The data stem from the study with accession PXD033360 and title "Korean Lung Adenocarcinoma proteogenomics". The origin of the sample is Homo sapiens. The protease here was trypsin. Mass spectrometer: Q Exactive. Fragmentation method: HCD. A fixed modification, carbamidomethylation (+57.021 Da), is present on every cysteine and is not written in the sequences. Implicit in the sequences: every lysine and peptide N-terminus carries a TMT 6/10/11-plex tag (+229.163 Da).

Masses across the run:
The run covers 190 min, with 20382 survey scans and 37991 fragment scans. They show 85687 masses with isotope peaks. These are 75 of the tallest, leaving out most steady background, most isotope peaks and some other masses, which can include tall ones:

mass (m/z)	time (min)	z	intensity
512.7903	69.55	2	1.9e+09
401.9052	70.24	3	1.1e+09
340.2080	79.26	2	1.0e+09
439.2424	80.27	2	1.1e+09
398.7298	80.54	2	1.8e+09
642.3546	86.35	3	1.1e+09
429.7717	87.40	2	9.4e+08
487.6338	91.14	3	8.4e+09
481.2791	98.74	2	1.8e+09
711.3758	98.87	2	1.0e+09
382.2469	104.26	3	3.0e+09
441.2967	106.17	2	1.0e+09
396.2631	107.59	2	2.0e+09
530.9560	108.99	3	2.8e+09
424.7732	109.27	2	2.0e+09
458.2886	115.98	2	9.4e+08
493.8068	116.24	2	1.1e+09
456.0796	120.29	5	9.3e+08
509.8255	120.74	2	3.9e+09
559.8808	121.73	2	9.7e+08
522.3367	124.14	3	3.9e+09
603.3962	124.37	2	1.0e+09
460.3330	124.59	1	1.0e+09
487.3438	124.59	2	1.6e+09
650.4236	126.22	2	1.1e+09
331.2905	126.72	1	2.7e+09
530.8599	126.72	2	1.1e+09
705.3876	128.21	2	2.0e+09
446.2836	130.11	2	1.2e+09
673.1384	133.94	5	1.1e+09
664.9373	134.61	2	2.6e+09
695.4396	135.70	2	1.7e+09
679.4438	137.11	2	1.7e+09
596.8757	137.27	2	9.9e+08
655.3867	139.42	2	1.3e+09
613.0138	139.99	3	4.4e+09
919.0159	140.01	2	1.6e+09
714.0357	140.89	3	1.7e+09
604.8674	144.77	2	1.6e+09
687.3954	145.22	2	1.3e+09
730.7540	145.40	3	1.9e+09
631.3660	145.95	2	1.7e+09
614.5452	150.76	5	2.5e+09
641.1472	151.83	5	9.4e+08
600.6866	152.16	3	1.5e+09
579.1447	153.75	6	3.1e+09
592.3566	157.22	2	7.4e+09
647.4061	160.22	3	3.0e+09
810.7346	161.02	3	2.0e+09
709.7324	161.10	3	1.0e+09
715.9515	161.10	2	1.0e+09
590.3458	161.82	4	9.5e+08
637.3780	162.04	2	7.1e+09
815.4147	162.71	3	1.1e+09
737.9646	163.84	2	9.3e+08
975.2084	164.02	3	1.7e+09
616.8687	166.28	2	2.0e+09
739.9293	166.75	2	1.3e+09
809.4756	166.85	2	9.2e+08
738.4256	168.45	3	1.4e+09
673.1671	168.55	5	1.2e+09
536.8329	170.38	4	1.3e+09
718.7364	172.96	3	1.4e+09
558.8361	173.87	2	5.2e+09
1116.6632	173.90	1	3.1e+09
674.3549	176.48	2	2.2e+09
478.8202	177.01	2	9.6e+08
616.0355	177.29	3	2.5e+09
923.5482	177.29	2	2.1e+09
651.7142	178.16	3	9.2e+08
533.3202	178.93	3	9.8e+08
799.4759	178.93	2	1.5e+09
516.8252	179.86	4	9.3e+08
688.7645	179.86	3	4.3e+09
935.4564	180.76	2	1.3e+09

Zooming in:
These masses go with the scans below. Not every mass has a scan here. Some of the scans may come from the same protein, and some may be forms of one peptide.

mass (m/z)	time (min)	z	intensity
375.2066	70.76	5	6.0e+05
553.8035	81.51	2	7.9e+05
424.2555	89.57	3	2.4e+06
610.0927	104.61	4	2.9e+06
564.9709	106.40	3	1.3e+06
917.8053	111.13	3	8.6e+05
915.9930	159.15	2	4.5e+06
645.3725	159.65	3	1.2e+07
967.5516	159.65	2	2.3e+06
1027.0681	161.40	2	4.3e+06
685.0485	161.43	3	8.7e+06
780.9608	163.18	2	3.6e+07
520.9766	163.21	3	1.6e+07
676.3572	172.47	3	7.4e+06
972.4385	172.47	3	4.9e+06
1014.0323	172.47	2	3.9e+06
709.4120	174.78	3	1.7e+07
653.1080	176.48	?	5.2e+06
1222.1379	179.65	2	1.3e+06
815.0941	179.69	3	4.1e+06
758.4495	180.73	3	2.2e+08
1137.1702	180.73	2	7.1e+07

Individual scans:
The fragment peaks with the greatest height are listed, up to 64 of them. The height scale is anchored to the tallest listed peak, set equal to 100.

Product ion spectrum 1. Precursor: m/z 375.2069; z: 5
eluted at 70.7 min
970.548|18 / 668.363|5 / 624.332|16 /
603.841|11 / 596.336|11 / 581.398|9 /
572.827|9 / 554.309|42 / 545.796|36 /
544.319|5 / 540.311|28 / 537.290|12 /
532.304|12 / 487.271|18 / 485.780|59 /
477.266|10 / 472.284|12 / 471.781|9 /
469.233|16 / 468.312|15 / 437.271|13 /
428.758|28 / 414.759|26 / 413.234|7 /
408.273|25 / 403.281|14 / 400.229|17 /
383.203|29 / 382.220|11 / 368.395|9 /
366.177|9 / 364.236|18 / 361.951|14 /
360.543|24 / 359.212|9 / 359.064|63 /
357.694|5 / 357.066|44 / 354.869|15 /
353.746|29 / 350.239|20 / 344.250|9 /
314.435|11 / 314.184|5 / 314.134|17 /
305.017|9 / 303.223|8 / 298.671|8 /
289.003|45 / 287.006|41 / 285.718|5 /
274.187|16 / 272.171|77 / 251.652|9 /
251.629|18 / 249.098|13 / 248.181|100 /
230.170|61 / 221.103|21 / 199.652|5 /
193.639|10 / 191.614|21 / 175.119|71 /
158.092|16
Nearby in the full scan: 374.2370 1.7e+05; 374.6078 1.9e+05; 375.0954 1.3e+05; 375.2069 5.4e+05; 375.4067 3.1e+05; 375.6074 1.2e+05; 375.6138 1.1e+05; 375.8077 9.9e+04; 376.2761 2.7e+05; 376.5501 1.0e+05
Assignment: RVLEENHVEHQPR
How sure: 99%
Alternative assignments: none
From: Oxysterol-binding protein-related protein 3 (OSBPL3, Q9H4L5)
Peak identities: [(158.092, "y(1)-NH3"), (175.119, "y(1)"), (193.639, "b(1)++"), (230.170, "intact tag"), (272.171, "y(2)"), (364.236, "b(4)++"), (366.177, "internal HVE"), (382.220, "y(3)-H2O"), (383.203, "y(6)++"), (400.229, "y(3)"), (428.758, "b(5)++"), (468.312, "b(2)-NH3"), (477.266, "b(6)-NH3++"), (485.780, "b(6)++"), (537.290, "y(4)"), (545.796, "b(7)-NH3++"), (554.309, "b(7)++"), (581.398, "b(3)-NH3"), (603.841, "b(8)++"), (668.363, "b(9)++"), (970.548, "b(6)")]

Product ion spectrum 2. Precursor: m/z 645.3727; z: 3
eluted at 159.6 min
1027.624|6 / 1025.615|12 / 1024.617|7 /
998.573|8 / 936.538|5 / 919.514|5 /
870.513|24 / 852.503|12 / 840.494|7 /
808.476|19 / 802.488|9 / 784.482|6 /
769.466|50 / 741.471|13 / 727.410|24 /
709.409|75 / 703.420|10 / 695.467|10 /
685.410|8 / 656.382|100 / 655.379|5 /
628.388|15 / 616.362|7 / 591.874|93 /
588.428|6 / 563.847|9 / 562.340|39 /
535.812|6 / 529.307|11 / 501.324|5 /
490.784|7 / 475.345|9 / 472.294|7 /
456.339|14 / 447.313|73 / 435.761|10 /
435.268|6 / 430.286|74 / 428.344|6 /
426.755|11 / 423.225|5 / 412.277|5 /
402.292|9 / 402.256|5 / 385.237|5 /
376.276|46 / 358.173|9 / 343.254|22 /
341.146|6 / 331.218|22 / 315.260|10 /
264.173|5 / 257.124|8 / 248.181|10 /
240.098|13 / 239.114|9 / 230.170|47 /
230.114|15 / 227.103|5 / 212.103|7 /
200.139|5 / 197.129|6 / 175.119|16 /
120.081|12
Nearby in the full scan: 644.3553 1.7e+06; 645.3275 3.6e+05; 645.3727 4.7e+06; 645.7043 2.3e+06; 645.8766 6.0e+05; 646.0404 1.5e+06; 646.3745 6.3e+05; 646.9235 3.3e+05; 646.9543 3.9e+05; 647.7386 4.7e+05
Assignment: TVPELTQQVFDAK
How sure: 99%
Alternative assignments: none
From: Tubulin beta chain (TUBB, P07437)
Peak identities: [(120.081, "F immonium"), (197.129, "internal VP"), (212.103, "internal TQ-H2O"), (227.103, "internal PE"), (230.114, "internal TQ"), (230.170, "intact tag"), (257.124, "internal QQ"), (331.218, "b(1)"), (358.173, "internal TQQ"), (376.276, "y(1)"), (402.292, "a(2)"), (412.277, "b(2)-H2O"), (430.286, "b(2)"), (447.313, "y(2)"), (562.340, "y(3)"), (628.388, "a(4)"), (656.382, "b(4)"), (709.409, "y(4)"), (741.471, "a(5)"), (769.466, "b(5)"), (808.476, "y(5)"), (852.503, "b(6)-H2O"), (870.513, "b(6)"), (919.514, "y(6)-NH3"), (936.538, "y(6)"), (998.573, "b(7)")]

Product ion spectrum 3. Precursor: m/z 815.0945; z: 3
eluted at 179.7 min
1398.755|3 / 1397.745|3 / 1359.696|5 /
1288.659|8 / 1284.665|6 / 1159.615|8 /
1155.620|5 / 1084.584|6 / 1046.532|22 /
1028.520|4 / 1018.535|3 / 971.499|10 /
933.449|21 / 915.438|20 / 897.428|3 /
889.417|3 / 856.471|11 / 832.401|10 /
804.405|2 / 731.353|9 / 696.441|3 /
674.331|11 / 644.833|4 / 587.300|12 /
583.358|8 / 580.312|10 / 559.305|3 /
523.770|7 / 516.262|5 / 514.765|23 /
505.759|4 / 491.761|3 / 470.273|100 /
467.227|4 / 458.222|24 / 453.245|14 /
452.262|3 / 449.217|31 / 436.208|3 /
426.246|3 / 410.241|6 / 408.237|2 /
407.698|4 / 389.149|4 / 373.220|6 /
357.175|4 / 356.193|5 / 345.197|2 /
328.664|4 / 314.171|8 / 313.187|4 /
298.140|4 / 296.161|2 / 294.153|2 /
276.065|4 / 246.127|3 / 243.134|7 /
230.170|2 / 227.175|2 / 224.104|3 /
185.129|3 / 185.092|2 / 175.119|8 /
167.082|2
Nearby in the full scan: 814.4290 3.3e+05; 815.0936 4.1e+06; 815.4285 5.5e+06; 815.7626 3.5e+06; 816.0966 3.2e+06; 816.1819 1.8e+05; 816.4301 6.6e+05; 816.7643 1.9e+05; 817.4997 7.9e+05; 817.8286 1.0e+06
Assignment: DGNASGTTLLEALDCILPPTR
How sure: 99%
Alternative assignments: none
From: Elongation factor 1-alpha 1 (EEF1A1, P68104) (or a close relative)
Peak identities: [(175.119, "y(1)"), (185.129, "internal AL"), (227.175, "internal LL"), (230.170, "intact tag"), (243.134, "internal LE"), (276.065, "internal DC"), (296.161, "internal PPT"), (314.171, "internal LEA"), (345.197, "b(1)"), (356.193, "y(3)-NH3"), (373.220, "y(3)"), (389.149, "internal LDC"), (452.262, "y(4)-H2O"), (453.245, "y(4)-NH3"), (470.273, "y(4)"), (516.262, "b(3)"), (559.305, "a(4)"), (583.358, "y(5)"), (587.300, "b(4)"), (674.331, "b(5)"), (696.441, "y(6)"), (731.353, "b(6)"), (804.405, "a(7)"), (832.401, "b(7)"), (856.471, "y(7)"), (915.438, "b(8)-H2O"), (933.449, "b(8)"), (971.499, "y(8)"), (1018.535, "a(9)"), (1028.520, "b(9)-H2O"), (1046.532, "b(9)"), (1084.584, "y(9)"), (1155.620, "y(10)"), (1159.615, "b(10)"), (1284.665, "y(11)"), (1288.659, "b(11)"), (1359.696, "b(12)"), (1397.745, "y(12)"), (1398.755, "y(12) iso1")]

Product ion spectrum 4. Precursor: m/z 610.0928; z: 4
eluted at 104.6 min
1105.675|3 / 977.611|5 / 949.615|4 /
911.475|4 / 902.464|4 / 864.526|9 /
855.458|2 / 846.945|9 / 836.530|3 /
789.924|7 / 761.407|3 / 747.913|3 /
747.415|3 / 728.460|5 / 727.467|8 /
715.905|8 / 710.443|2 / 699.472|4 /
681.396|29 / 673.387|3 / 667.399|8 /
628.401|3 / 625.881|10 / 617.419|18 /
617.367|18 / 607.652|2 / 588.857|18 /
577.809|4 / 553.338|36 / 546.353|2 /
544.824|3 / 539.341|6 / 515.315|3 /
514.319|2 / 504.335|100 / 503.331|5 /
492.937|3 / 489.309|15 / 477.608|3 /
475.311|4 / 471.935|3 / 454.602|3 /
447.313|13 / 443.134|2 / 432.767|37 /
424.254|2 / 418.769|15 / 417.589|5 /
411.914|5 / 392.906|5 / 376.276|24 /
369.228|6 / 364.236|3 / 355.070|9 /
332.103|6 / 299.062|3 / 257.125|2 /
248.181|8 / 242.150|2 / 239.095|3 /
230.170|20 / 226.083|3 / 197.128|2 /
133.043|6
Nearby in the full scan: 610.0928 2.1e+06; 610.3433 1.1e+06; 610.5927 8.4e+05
Assignment: REIVHIQAGQCGNQIGAK
How sure: 50%
Alternative assignments: REIVHLQAGQCGNQIGAK 50%
The I/L forms fit the peaks equally well.
From: Tubulin beta chain (TUBB, P07437) (or a close relative)
Peak identities under the best match: [(133.043, "C(cam) immonium"), (230.170, "intact tag"), (242.150, "internal IQ"), (257.125, "internal QAG"), (332.103, "internal CGN"), (364.236, "b(4)++"), (369.228, "b(7)+++"), (376.276, "y(1)"), (392.906, "b(8)+++"), (411.914, "b(9)+++"), (424.254, "b(5)-NH3++"), (432.767, "b(5)++"), (447.313, "y(2)"), (454.602, "b(10)+++"), (489.309, "b(6)++"), (504.335, "y(3)"), (515.315, "b(2)"), (544.824, "b(7)-NH3++"), (553.338, "b(7)++"), (588.857, "b(8)++"), (607.652, "b(14)+++"), (617.367, "b(9)++"), (617.419, "y(4)"), (628.401, "b(3)"), (681.396, "b(10)++"), (699.472, "a(4)"), (710.443, "b(4)-NH3"), (727.467, "b(4)"), (761.407, "b(11)++"), (789.924, "b(12)++"), (836.530, "a(5)"), (846.945, "b(13)++"), (864.526, "b(5)"), (902.464, "b(14)-NH3++"), (949.615, "a(6)"), (977.611, "b(6)"), (1105.675, "b(7)")]

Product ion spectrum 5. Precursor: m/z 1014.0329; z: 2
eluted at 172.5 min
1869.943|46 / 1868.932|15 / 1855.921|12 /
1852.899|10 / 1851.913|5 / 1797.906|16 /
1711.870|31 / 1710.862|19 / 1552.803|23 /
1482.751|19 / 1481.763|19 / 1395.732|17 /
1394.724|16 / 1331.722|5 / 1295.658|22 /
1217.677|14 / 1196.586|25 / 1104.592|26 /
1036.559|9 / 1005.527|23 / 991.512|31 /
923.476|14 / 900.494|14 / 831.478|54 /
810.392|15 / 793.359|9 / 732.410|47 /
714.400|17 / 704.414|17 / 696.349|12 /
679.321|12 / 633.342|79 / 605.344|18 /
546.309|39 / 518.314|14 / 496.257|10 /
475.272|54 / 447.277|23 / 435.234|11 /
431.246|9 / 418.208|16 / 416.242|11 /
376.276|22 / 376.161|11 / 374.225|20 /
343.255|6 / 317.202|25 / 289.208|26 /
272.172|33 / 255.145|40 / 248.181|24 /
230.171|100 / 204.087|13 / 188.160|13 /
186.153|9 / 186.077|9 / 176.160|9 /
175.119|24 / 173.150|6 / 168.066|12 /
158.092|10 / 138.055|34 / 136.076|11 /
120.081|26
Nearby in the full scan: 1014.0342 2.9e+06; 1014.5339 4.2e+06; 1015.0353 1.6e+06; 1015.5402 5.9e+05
Assignment: SGTASVVCLLNNFYPR
How sure: 99%
Alternative assignments: none
From: Immunoglobulin kappa light chain (P0DOX7) (or a close relative)
Peak identities: [(120.081, "F immonium"), (136.076, "Y immonium"), (158.092, "y(1)-NH3"), (175.119, "y(1)"), (230.171, "intact tag"), (255.145, "y(2)-NH3"), (272.172, "y(2)"), (289.208, "a(1)"), (317.202, "b(1)"), (374.225, "b(2)"), (376.161, "internal NNF"), (418.208, "y(3)-NH3"), (435.234, "y(3)"), (447.277, "a(3)"), (475.272, "b(3)"), (518.314, "a(4)"), (546.309, "b(4)"), (605.344, "a(5)"), (633.342, "b(5)"), (679.321, "y(5)-NH3"), (696.349, "y(5)"), (704.414, "a(6)"), (714.400, "b(6)-H2O"), (732.410, "b(6)"), (793.359, "y(6)-NH3"), (810.392, "y(6)"), (831.478, "b(7)"), (923.476, "y(7)"), (991.512, "b(8)"), (1005.527, "precursor-NH3++"), (1036.559, "y(8)"), (1104.592, "b(9)"), (1196.586, "y(9)"), (1217.677, "b(10)"), (1295.658, "y(10)"), (1331.722, "b(11)"), (1394.724, "y(11)"), (1395.732, "y(11) iso1"), (1481.763, "y(12)"), (1552.803, "y(13)"), (1710.862, "y(15)"), (1711.870, "y(15) iso1")]

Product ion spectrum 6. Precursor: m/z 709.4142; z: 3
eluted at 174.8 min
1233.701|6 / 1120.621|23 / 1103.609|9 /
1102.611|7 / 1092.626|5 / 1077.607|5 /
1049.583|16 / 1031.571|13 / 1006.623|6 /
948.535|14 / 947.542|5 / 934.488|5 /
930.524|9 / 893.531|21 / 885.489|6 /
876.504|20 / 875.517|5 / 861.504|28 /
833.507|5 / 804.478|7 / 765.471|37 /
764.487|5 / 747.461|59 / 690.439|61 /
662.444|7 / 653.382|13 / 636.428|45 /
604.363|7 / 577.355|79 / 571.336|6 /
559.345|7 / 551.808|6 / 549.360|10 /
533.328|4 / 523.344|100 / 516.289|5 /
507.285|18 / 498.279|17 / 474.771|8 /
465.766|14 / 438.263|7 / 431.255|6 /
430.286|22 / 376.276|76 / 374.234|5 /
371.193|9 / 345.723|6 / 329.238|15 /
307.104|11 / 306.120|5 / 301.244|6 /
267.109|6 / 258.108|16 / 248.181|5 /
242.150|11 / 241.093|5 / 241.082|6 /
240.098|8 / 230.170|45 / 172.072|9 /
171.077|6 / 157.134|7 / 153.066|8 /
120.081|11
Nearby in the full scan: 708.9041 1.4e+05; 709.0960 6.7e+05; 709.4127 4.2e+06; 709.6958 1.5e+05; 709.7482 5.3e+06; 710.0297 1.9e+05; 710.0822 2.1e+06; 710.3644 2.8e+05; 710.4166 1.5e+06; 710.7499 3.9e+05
Assignment: VTFIGNSTAIQELFK
How sure: 99%
Alternative assignments: none
From: Tubulin beta chain (TUBB, P07437)
Peak identities: [(120.081, "F immonium"), (172.072, "internal GN"), (230.170, "intact tag"), (240.098, "internal QE-H2O"), (242.150, "internal IQ"), (258.108, "internal QE"), (301.244, "a(1)"), (329.238, "b(1)"), (371.193, "internal IQE"), (374.234, "y(4)-H2O++"), (376.276, "y(1)"), (430.286, "b(2)"), (438.263, "y(5)-H2O++"), (523.344, "y(2)"), (549.360, "a(3)"), (559.345, "b(3)-H2O"), (577.355, "b(3)"), (636.428, "y(3)"), (662.444, "a(4)"), (690.439, "b(4)"), (747.461, "b(5)"), (765.471, "y(4)"), (833.507, "a(6)"), (861.504, "b(6)"), (875.517, "y(5)-H2O"), (876.504, "y(5)-NH3"), (893.531, "y(5)"), (930.524, "b(7)-H2O"), (948.535, "b(7)"), (1006.623, "y(6)"), (1031.571, "b(8)-H2O"), (1049.583, "b(8)"), (1092.626, "a(9)"), (1102.611, "b(9)-H2O"), (1103.609, "b(9)-H2O iso1"), (1120.621, "b(9)"), (1233.701, "b(10)")]

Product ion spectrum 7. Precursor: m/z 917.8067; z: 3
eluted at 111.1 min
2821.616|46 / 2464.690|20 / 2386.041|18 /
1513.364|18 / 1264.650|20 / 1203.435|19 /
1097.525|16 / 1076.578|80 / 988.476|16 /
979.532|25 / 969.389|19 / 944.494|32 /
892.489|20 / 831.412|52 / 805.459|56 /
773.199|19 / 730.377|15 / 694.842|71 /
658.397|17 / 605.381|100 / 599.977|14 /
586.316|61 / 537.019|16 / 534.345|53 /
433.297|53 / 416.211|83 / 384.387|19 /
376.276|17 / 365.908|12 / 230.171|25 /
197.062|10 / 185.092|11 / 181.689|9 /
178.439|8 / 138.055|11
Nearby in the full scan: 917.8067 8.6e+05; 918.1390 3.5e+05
Assignment: RQDSDLVQCGVTSPSSAEATGK
How sure: 99%
Alternative assignments: none
From: Chromobox protein homolog 8 (CBX8, Q9HC52)
Peak identities: [(185.092, "internal SP"), (230.171, "intact tag"), (376.276, "y(1)"), (416.211, "b(5)++"), (433.297, "y(2)"), (534.345, "y(3)"), (586.316, "b(8)++"), (605.381, "y(4)"), (694.842, "b(10)++"), (805.459, "y(6)"), (831.412, "b(5)"), (892.489, "y(7)"), (944.494, "b(6)"), (979.532, "y(8)"), (1076.578, "y(9)"), (1264.650, "y(11)")]

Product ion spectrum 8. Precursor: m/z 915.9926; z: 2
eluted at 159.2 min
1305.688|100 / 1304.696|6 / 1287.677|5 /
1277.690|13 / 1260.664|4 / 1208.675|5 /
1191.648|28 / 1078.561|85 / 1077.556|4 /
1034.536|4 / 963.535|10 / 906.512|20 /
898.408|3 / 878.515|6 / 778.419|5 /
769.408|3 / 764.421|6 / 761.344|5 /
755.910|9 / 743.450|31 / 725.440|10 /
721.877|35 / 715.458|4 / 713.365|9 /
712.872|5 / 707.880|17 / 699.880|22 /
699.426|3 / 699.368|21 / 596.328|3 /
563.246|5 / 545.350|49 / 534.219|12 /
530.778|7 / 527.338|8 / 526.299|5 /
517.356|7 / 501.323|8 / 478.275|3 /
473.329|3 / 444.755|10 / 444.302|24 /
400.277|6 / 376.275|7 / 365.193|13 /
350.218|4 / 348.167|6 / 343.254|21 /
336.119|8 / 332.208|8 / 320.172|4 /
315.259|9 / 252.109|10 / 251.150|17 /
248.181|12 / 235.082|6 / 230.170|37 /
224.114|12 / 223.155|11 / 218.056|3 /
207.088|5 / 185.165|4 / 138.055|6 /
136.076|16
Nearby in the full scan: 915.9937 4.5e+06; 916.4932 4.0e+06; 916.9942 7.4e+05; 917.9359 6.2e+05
Assignment: LTTPTYGDLNHLVSA
How sure: 99%
Alternative assignments: none
From: Tubulin beta chain (TUBB, P07437) (or a close relative)
Peak identities: [(136.076, "Y immonium"), (223.155, "internal HL-CO"), (224.114, "internal NH-CO"), (230.170, "intact tag"), (251.150, "internal HL"), (252.109, "internal NH"), (315.259, "a(1)"), (336.119, "internal YGD"), (343.254, "b(1)"), (350.218, "internal HLV"), (365.193, "internal LNH"), (444.302, "b(2)"), (478.275, "internal LNHL"), (517.356, "a(3)"), (526.299, "y(5)"), (527.338, "b(3)-H2O"), (534.219, "internal PTYGD"), (545.350, "b(3)"), (712.872, "b(11)-H2O++"), (713.365, "b(11)-NH3++"), (715.458, "a(5)"), (721.877, "b(11)++"), (725.440, "b(5)-H2O"), (743.450, "b(5)"), (769.408, "b(12)-H2O++"), (778.419, "b(12)++"), (878.515, "a(6)"), (906.512, "b(6)"), (963.535, "b(7)"), (1078.561, "b(8)"), (1191.648, "b(9)"), (1277.690, "a(10)"), (1287.677, "b(10)-H2O"), (1305.688, "b(10)")]

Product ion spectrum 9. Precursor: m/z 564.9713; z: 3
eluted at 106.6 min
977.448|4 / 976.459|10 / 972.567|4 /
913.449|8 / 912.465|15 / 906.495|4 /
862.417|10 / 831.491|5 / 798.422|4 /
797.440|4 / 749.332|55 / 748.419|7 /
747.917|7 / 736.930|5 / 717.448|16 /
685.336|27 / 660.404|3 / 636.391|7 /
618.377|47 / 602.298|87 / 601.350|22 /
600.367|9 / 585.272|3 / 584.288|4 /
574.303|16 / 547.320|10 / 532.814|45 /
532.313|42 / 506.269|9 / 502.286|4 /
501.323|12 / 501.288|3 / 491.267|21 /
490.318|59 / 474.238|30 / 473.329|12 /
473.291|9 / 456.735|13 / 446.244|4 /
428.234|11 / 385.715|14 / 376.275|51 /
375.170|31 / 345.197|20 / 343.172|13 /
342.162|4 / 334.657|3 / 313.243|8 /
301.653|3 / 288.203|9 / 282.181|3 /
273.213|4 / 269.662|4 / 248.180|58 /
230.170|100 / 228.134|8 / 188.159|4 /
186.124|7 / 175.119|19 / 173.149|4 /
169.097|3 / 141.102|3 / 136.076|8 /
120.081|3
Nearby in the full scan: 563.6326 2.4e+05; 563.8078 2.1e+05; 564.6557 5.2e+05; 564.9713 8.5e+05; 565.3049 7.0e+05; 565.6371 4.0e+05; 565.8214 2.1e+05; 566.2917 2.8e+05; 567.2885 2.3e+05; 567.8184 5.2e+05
Assignment: DEQM(ox)LNVQNK
How sure: 99%
Alternative assignments: none
From: Tubulin beta chain (TUBB, P07437) (or a close relative)
Peak identities: [(228.134, "internal LN"), (230.170, "intact tag"), (345.197, "b(1)"), (375.170, "internal M(ox)LN"), (376.275, "y(1)"), (446.244, "a(2)"), (473.291, "y(2)-NH3"), (474.238, "b(2)"), (490.318, "y(2)"), (574.303, "a(3)"), (584.288, "b(3)-H2O"), (585.272, "b(3)-NH3"), (600.367, "y(3)-H2O"), (601.350, "y(3)-NH3"), (602.298, "b(3)"), (618.377, "y(3)"), (685.336, "b(4)-CH4SO"), (717.448, "y(4)"), (749.332, "b(4)"), (798.422, "b(5)-CH4SO"), (831.491, "y(5)"), (862.417, "b(5)"), (912.465, "b(6)-CH4SO"), (976.459, "b(6)")]

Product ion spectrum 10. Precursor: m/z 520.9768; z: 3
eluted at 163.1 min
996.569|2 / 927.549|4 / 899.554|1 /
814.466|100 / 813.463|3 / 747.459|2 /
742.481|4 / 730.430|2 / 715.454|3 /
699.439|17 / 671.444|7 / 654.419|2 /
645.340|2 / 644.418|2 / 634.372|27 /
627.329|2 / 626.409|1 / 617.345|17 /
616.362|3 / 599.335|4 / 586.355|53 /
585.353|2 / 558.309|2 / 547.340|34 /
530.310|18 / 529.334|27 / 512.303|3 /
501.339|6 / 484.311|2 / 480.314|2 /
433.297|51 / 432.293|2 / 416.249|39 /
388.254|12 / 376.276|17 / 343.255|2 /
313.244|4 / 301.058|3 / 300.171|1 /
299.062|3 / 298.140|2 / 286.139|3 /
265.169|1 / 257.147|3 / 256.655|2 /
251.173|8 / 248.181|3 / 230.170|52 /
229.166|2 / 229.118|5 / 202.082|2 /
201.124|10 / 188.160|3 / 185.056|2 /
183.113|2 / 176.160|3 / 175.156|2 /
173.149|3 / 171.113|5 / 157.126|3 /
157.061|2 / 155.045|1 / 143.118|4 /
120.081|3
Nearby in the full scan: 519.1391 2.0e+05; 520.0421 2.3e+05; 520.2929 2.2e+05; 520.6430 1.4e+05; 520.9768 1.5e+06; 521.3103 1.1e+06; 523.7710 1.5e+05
Assignment: WIGLDLSNGK
How sure: 99%
Alternative assignments: none
From: T-complex protein 1 subunit alpha (TCP1, P17987)
Peak identities: [(143.118, "internal IG-CO"), (171.113, "internal IG"), (183.113, "internal LS-H2O"), (201.124, "internal LS"), (202.082, "internal SN"), (229.118, "internal LD"), (230.170, "intact tag"), (286.139, "internal GLD"), (376.276, "y(1)"), (388.254, "a(1)"), (416.249, "b(1)"), (433.297, "y(2)"), (501.339, "a(2)"), (529.334, "b(2)"), (530.310, "y(3)-NH3"), (547.340, "y(3)"), (586.355, "b(3)"), (616.362, "y(4)-H2O"), (617.345, "y(4)-NH3"), (634.372, "y(4)"), (671.444, "a(4)"), (699.439, "b(4)"), (730.430, "y(5)-NH3"), (747.459, "y(5)"), (814.466, "b(5)"), (899.554, "a(6)"), (927.549, "b(6)"), (996.569, "b(7)-H2O")]

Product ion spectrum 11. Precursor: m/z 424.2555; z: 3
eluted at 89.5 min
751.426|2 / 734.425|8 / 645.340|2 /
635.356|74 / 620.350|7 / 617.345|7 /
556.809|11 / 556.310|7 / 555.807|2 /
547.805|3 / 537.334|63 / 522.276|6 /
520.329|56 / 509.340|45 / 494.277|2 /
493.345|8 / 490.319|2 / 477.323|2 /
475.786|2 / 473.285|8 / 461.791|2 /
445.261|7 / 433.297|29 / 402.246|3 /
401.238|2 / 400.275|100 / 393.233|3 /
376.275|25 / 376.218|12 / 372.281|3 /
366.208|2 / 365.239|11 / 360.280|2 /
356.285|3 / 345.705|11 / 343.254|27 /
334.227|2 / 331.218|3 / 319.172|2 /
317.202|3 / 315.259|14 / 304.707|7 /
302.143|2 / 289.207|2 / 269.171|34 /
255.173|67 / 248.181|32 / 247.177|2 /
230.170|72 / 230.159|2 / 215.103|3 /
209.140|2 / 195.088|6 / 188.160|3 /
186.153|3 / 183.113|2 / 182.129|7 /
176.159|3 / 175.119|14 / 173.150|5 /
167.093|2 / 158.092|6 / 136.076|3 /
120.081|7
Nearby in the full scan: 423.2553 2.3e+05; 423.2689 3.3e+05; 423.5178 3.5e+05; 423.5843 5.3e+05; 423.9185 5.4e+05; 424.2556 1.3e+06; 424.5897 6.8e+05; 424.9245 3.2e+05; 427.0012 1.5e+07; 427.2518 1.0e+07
Assignment: IGHVDSGK
How sure: 99%
Alternative assignments: none
From: Elongation factor 1-alpha 1 (EEF1A1, P68104) (or a close relative)
Peak identities: [(167.093, "internal GH-CO"), (195.088, "internal GH"), (215.103, "internal VD"), (230.170, "intact tag"), (269.171, "b(3)++"), (315.259, "a(1)"), (343.254, "b(1)"), (372.281, "a(2)"), (376.218, "b(5)++"), (376.275, "y(1)"), (400.275, "b(2)"), (433.297, "y(2)"), (509.340, "a(3)"), (520.329, "y(3)"), (537.334, "b(3)"), (617.345, "y(4)-H2O"), (635.356, "y(4)"), (734.425, "y(5)"), (751.426, "b(5)")]

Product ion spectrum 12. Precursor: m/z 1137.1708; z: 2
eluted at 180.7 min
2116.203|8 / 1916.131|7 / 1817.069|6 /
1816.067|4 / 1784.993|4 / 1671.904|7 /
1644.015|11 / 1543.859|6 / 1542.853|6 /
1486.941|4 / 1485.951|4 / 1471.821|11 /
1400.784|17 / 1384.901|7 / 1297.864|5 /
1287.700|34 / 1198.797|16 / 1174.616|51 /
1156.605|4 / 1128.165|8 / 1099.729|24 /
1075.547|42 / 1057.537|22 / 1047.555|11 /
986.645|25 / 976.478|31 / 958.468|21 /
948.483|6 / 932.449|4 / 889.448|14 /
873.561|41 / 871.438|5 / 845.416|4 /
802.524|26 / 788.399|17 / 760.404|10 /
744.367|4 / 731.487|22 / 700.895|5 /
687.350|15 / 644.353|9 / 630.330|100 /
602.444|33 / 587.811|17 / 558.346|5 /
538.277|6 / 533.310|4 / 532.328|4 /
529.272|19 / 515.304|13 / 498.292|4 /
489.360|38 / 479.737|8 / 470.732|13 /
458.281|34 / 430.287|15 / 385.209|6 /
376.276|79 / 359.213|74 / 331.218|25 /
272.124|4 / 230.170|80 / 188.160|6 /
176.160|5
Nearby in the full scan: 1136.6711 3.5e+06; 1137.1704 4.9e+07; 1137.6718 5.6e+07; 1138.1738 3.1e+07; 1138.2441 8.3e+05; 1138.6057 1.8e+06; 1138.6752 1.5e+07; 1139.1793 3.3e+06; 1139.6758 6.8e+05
Assignment: EVGDGTTSVVIIAAELLK
How sure: 99%
Alternative assignments: none
From: T-complex protein 1 subunit alpha (TCP1, P17987)
Peak identities: [(230.170, "intact tag"), (272.124, "internal VGD"), (331.218, "a(1)"), (359.213, "b(1)"), (376.276, "y(1)"), (385.209, "internal IAAE"), (430.287, "a(2)"), (458.281, "b(2)"), (489.360, "y(2)"), (515.304, "b(3)"), (602.444, "y(3)"), (630.330, "b(4)"), (687.350, "b(5)"), (731.487, "y(4)"), (760.404, "a(6)"), (788.399, "b(6)"), (802.524, "y(5)"), (871.438, "b(7)-H2O"), (873.561, "y(6)"), (889.448, "b(7)"), (948.483, "a(8)"), (958.468, "b(8)-H2O"), (976.478, "b(8)"), (986.645, "y(7)"), (1047.555, "a(9)"), (1057.537, "b(9)-H2O"), (1075.547, "b(9)"), (1099.729, "y(8)"), (1128.165, "precursor-H2O++"), (1156.605, "b(10)-H2O"), (1174.616, "b(10)"), (1198.797, "y(9)"), (1287.700, "b(11)"), (1297.864, "y(10)"), (1384.901, "y(11)"), (1400.784, "b(12)"), (1471.821, "b(13)"), (1485.951, "y(12)"), (1486.941, "y(12) iso1"), (1542.853, "b(14)"), (1543.859, "b(14) iso1"), (1644.015, "y(14)"), (1671.904, "b(15)"), (1784.993, "b(16)"), (1816.067, "y(16)"), (1817.069, "y(16) iso1")]

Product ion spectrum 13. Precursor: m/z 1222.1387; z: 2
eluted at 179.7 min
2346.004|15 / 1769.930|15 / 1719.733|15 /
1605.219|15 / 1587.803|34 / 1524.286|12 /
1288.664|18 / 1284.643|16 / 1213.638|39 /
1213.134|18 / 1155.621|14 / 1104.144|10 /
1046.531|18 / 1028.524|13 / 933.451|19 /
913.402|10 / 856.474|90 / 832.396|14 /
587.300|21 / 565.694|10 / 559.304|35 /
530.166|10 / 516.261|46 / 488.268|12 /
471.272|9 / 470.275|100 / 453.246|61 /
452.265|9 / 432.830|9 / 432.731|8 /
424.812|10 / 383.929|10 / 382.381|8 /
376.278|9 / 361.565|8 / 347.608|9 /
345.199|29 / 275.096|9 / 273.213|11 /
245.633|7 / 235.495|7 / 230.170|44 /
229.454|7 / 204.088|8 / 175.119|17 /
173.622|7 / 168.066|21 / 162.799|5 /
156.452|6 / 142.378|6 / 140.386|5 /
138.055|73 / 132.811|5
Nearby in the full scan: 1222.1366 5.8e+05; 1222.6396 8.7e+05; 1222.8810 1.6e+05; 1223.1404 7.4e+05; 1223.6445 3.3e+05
The same neutral mass as scan 3, in a different charge state and at about the same time. Recurring here: scan 3's b(8), b(9), b(11), y(1), y(4), y(7), y(10) and y(11).
Assignment: DGNASGTTLLEALDCILPPTR
How sure: 99%
Alternative assignments: none
From: Elongation factor 1-alpha 1 (EEF1A1, P68104) (or a close relative)
Peak identities: [(175.119, "y(1)"), (230.170, "intact tag"), (345.199, "b(1)"), (452.265, "y(4)-H2O"), (453.246, "y(4)-NH3"), (470.275, "y(4)"), (488.268, "a(3)"), (516.261, "b(3)"), (559.304, "a(4)"), (587.300, "b(4)"), (832.396, "b(7)"), (856.474, "y(7)"), (933.451, "b(8)"), (1028.524, "b(9)-H2O"), (1046.531, "b(9)"), (1155.621, "y(10)"), (1213.134, "precursor-H2O++"), (1213.638, "precursor-NH3++"), (1284.643, "y(11)"), (1288.664, "b(11)"), (1587.803, "b(14)"), (1769.930, "y(16)")]

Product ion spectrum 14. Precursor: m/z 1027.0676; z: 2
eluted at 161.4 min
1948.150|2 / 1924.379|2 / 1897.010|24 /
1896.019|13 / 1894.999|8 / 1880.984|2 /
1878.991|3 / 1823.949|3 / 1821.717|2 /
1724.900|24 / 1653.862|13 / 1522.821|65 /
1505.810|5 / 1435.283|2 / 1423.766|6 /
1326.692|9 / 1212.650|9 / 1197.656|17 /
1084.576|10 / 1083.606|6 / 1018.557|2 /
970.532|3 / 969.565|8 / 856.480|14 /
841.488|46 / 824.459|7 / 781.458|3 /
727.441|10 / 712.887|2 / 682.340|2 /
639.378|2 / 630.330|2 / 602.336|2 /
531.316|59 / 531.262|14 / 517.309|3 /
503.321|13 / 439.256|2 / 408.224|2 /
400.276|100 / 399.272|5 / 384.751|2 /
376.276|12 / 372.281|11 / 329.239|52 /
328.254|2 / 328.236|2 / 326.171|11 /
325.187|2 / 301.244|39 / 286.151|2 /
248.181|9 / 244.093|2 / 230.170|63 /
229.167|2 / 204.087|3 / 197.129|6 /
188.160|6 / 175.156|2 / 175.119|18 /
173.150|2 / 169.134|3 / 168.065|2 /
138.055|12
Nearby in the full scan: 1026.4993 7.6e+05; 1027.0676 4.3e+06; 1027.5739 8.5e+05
Assignment: VAMPVELNEPLNTLQR
How sure: 99%
Alternative assignments: none
From: Oxysterol-binding protein-related protein 3 (OSBPL3, Q9H4L5)
Peak identities: [(169.134, "internal PV-CO"), (175.119, "y(1)"), (197.129, "internal PV"), (230.170, "intact tag"), (244.093, "internal NE"), (286.151, "y(2)-NH3"), (301.244, "a(1)"), (325.187, "internal PLN"), (326.171, "internal PVE"), (329.239, "b(1)"), (372.281, "a(2)"), (400.276, "b(2)"), (439.256, "internal PVEL"), (503.321, "a(3)"), (517.309, "y(4)"), (531.316, "b(3)"), (682.340, "internal PVELNE"), (727.441, "b(5)"), (824.459, "y(7)-NH3"), (841.488, "y(7)"), (856.480, "b(6)"), (969.565, "b(7)"), (970.532, "y(8)"), (1018.557, "precursor-NH3++"), (1083.606, "b(8)"), (1084.576, "y(9)"), (1197.656, "y(10)"), (1212.650, "b(9)"), (1326.692, "y(11)"), (1522.821, "y(13)"), (1653.862, "y(14)"), (1724.900, "y(15)")]

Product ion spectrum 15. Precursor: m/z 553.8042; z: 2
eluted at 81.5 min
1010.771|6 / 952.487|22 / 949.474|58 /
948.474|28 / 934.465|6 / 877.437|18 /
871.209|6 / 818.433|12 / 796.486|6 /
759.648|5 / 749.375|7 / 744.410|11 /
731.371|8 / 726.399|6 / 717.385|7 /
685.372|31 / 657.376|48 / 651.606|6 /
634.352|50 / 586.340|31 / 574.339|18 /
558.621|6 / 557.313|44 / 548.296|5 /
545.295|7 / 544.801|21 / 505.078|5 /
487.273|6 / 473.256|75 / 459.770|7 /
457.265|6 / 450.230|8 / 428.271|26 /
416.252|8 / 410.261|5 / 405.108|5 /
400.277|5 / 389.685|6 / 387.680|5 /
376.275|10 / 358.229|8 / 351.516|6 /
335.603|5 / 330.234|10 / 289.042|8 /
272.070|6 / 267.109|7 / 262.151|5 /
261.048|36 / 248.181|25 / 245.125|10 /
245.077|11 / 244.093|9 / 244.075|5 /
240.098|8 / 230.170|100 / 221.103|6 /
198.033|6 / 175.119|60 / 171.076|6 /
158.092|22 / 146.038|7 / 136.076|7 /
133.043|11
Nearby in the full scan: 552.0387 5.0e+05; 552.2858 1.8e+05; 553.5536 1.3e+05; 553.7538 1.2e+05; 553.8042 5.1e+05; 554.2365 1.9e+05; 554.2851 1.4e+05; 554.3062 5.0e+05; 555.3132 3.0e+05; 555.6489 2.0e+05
Assignment: QDLASTSR
How sure: 99%
Alternative assignments: none
From: Chromobox protein homolog 8 (CBX8, Q9HC52)
Peak identities: [(158.092, "y(1)-NH3"), (175.119, "y(1)"), (230.170, "intact tag"), (245.125, "y(2)-NH3"), (262.151, "y(2)"), (330.234, "a(1)"), (358.229, "b(1)"), (450.230, "y(4)"), (473.256, "b(2)"), (544.801, "precursor-H2O++"), (545.295, "precursor-NH3++"), (586.340, "b(3)"), (634.352, "y(6)"), (657.376, "b(4)"), (726.399, "b(5)-H2O"), (731.371, "y(7)-H2O"), (744.410, "b(5)"), (749.375, "y(7)")]

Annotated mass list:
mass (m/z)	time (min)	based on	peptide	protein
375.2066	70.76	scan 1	RVLEENHVEHQPR	OSBPL3
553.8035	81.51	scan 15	QDLASTSR	CBX8
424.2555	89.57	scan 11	IGHVDSGK	EEF1A1 (or a close relative)
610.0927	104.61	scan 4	REIVHIQAGQCGNQIGAK (I or L uncertain)	TUBB (or a close relative)
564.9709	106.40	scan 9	DEQM(ox)LNVQNK	TUBB (or a close relative)
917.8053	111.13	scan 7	RQDSDLVQCGVTSPSSAEATGK	CBX8
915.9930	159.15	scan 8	LTTPTYGDLNHLVSA	TUBB (or a close relative)
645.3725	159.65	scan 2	TVPELTQQVFDAK	TUBB
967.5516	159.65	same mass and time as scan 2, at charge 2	TVPELTQQVFDAK	TUBB
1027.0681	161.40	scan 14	VAMPVELNEPLNTLQR	OSBPL3
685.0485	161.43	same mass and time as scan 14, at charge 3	VAMPVELNEPLNTLQR	OSBPL3
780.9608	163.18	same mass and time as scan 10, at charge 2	WIGLDLSNGK	TCP1
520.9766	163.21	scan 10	WIGLDLSNGK	TCP1
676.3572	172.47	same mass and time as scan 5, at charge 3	SGTASVVCLLNNFYPR	Immunoglobulin kappa light chain (P0DOX7) (or a close relative)
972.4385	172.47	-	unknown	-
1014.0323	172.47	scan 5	SGTASVVCLLNNFYPR	Immunoglobulin kappa light chain (P0DOX7) (or a close relative)
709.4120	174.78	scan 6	VTFIGNSTAIQELFK	TUBB
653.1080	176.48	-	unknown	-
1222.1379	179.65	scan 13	DGNASGTTLLEALDCILPPTR	EEF1A1 (or a close relative)
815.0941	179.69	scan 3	DGNASGTTLLEALDCILPPTR	EEF1A1 (or a close relative)
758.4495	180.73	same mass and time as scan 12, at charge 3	EVGDGTTSVVIIAAELLK	TCP1
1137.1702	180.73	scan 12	EVGDGTTSVVIIAAELLK	TCP1

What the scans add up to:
- Scans 1 and 14: 2 peptides of Oxysterol-binding protein-related protein 3 (OSBPL3, Q9H4L5). These scans cover residues 543-558 and 841-853 of its 887 residues.
- Scans 2, 4, 6, 8 and 9: 5 peptides of Tubulin beta chain (TUBB, P07437). These scans cover residues 2-19, 217-231, 285-297, 327-336 and 365-379 of its 444 residues. 3 of the peptides could also come from a close relative.
- Scans 3, 11 and 13: 2 peptides of Elongation factor 1-alpha 1 (EEF1A1, P68104). These scans cover residues 13-20 and 220-240 of its 462 residues. Each could also come from a close relative.
- Scans 7 and 15: 2 peptides of Chromobox protein homolog 8 (CBX8, Q9HC52). These scans cover residues 112-119 and 253-274 of its 389 residues.
- Scans 10 and 12: 2 peptides of T-complex protein 1 subunit alpha (TCP1, P17987). These scans cover residues 85-102 and 485-494 of its 556 residues.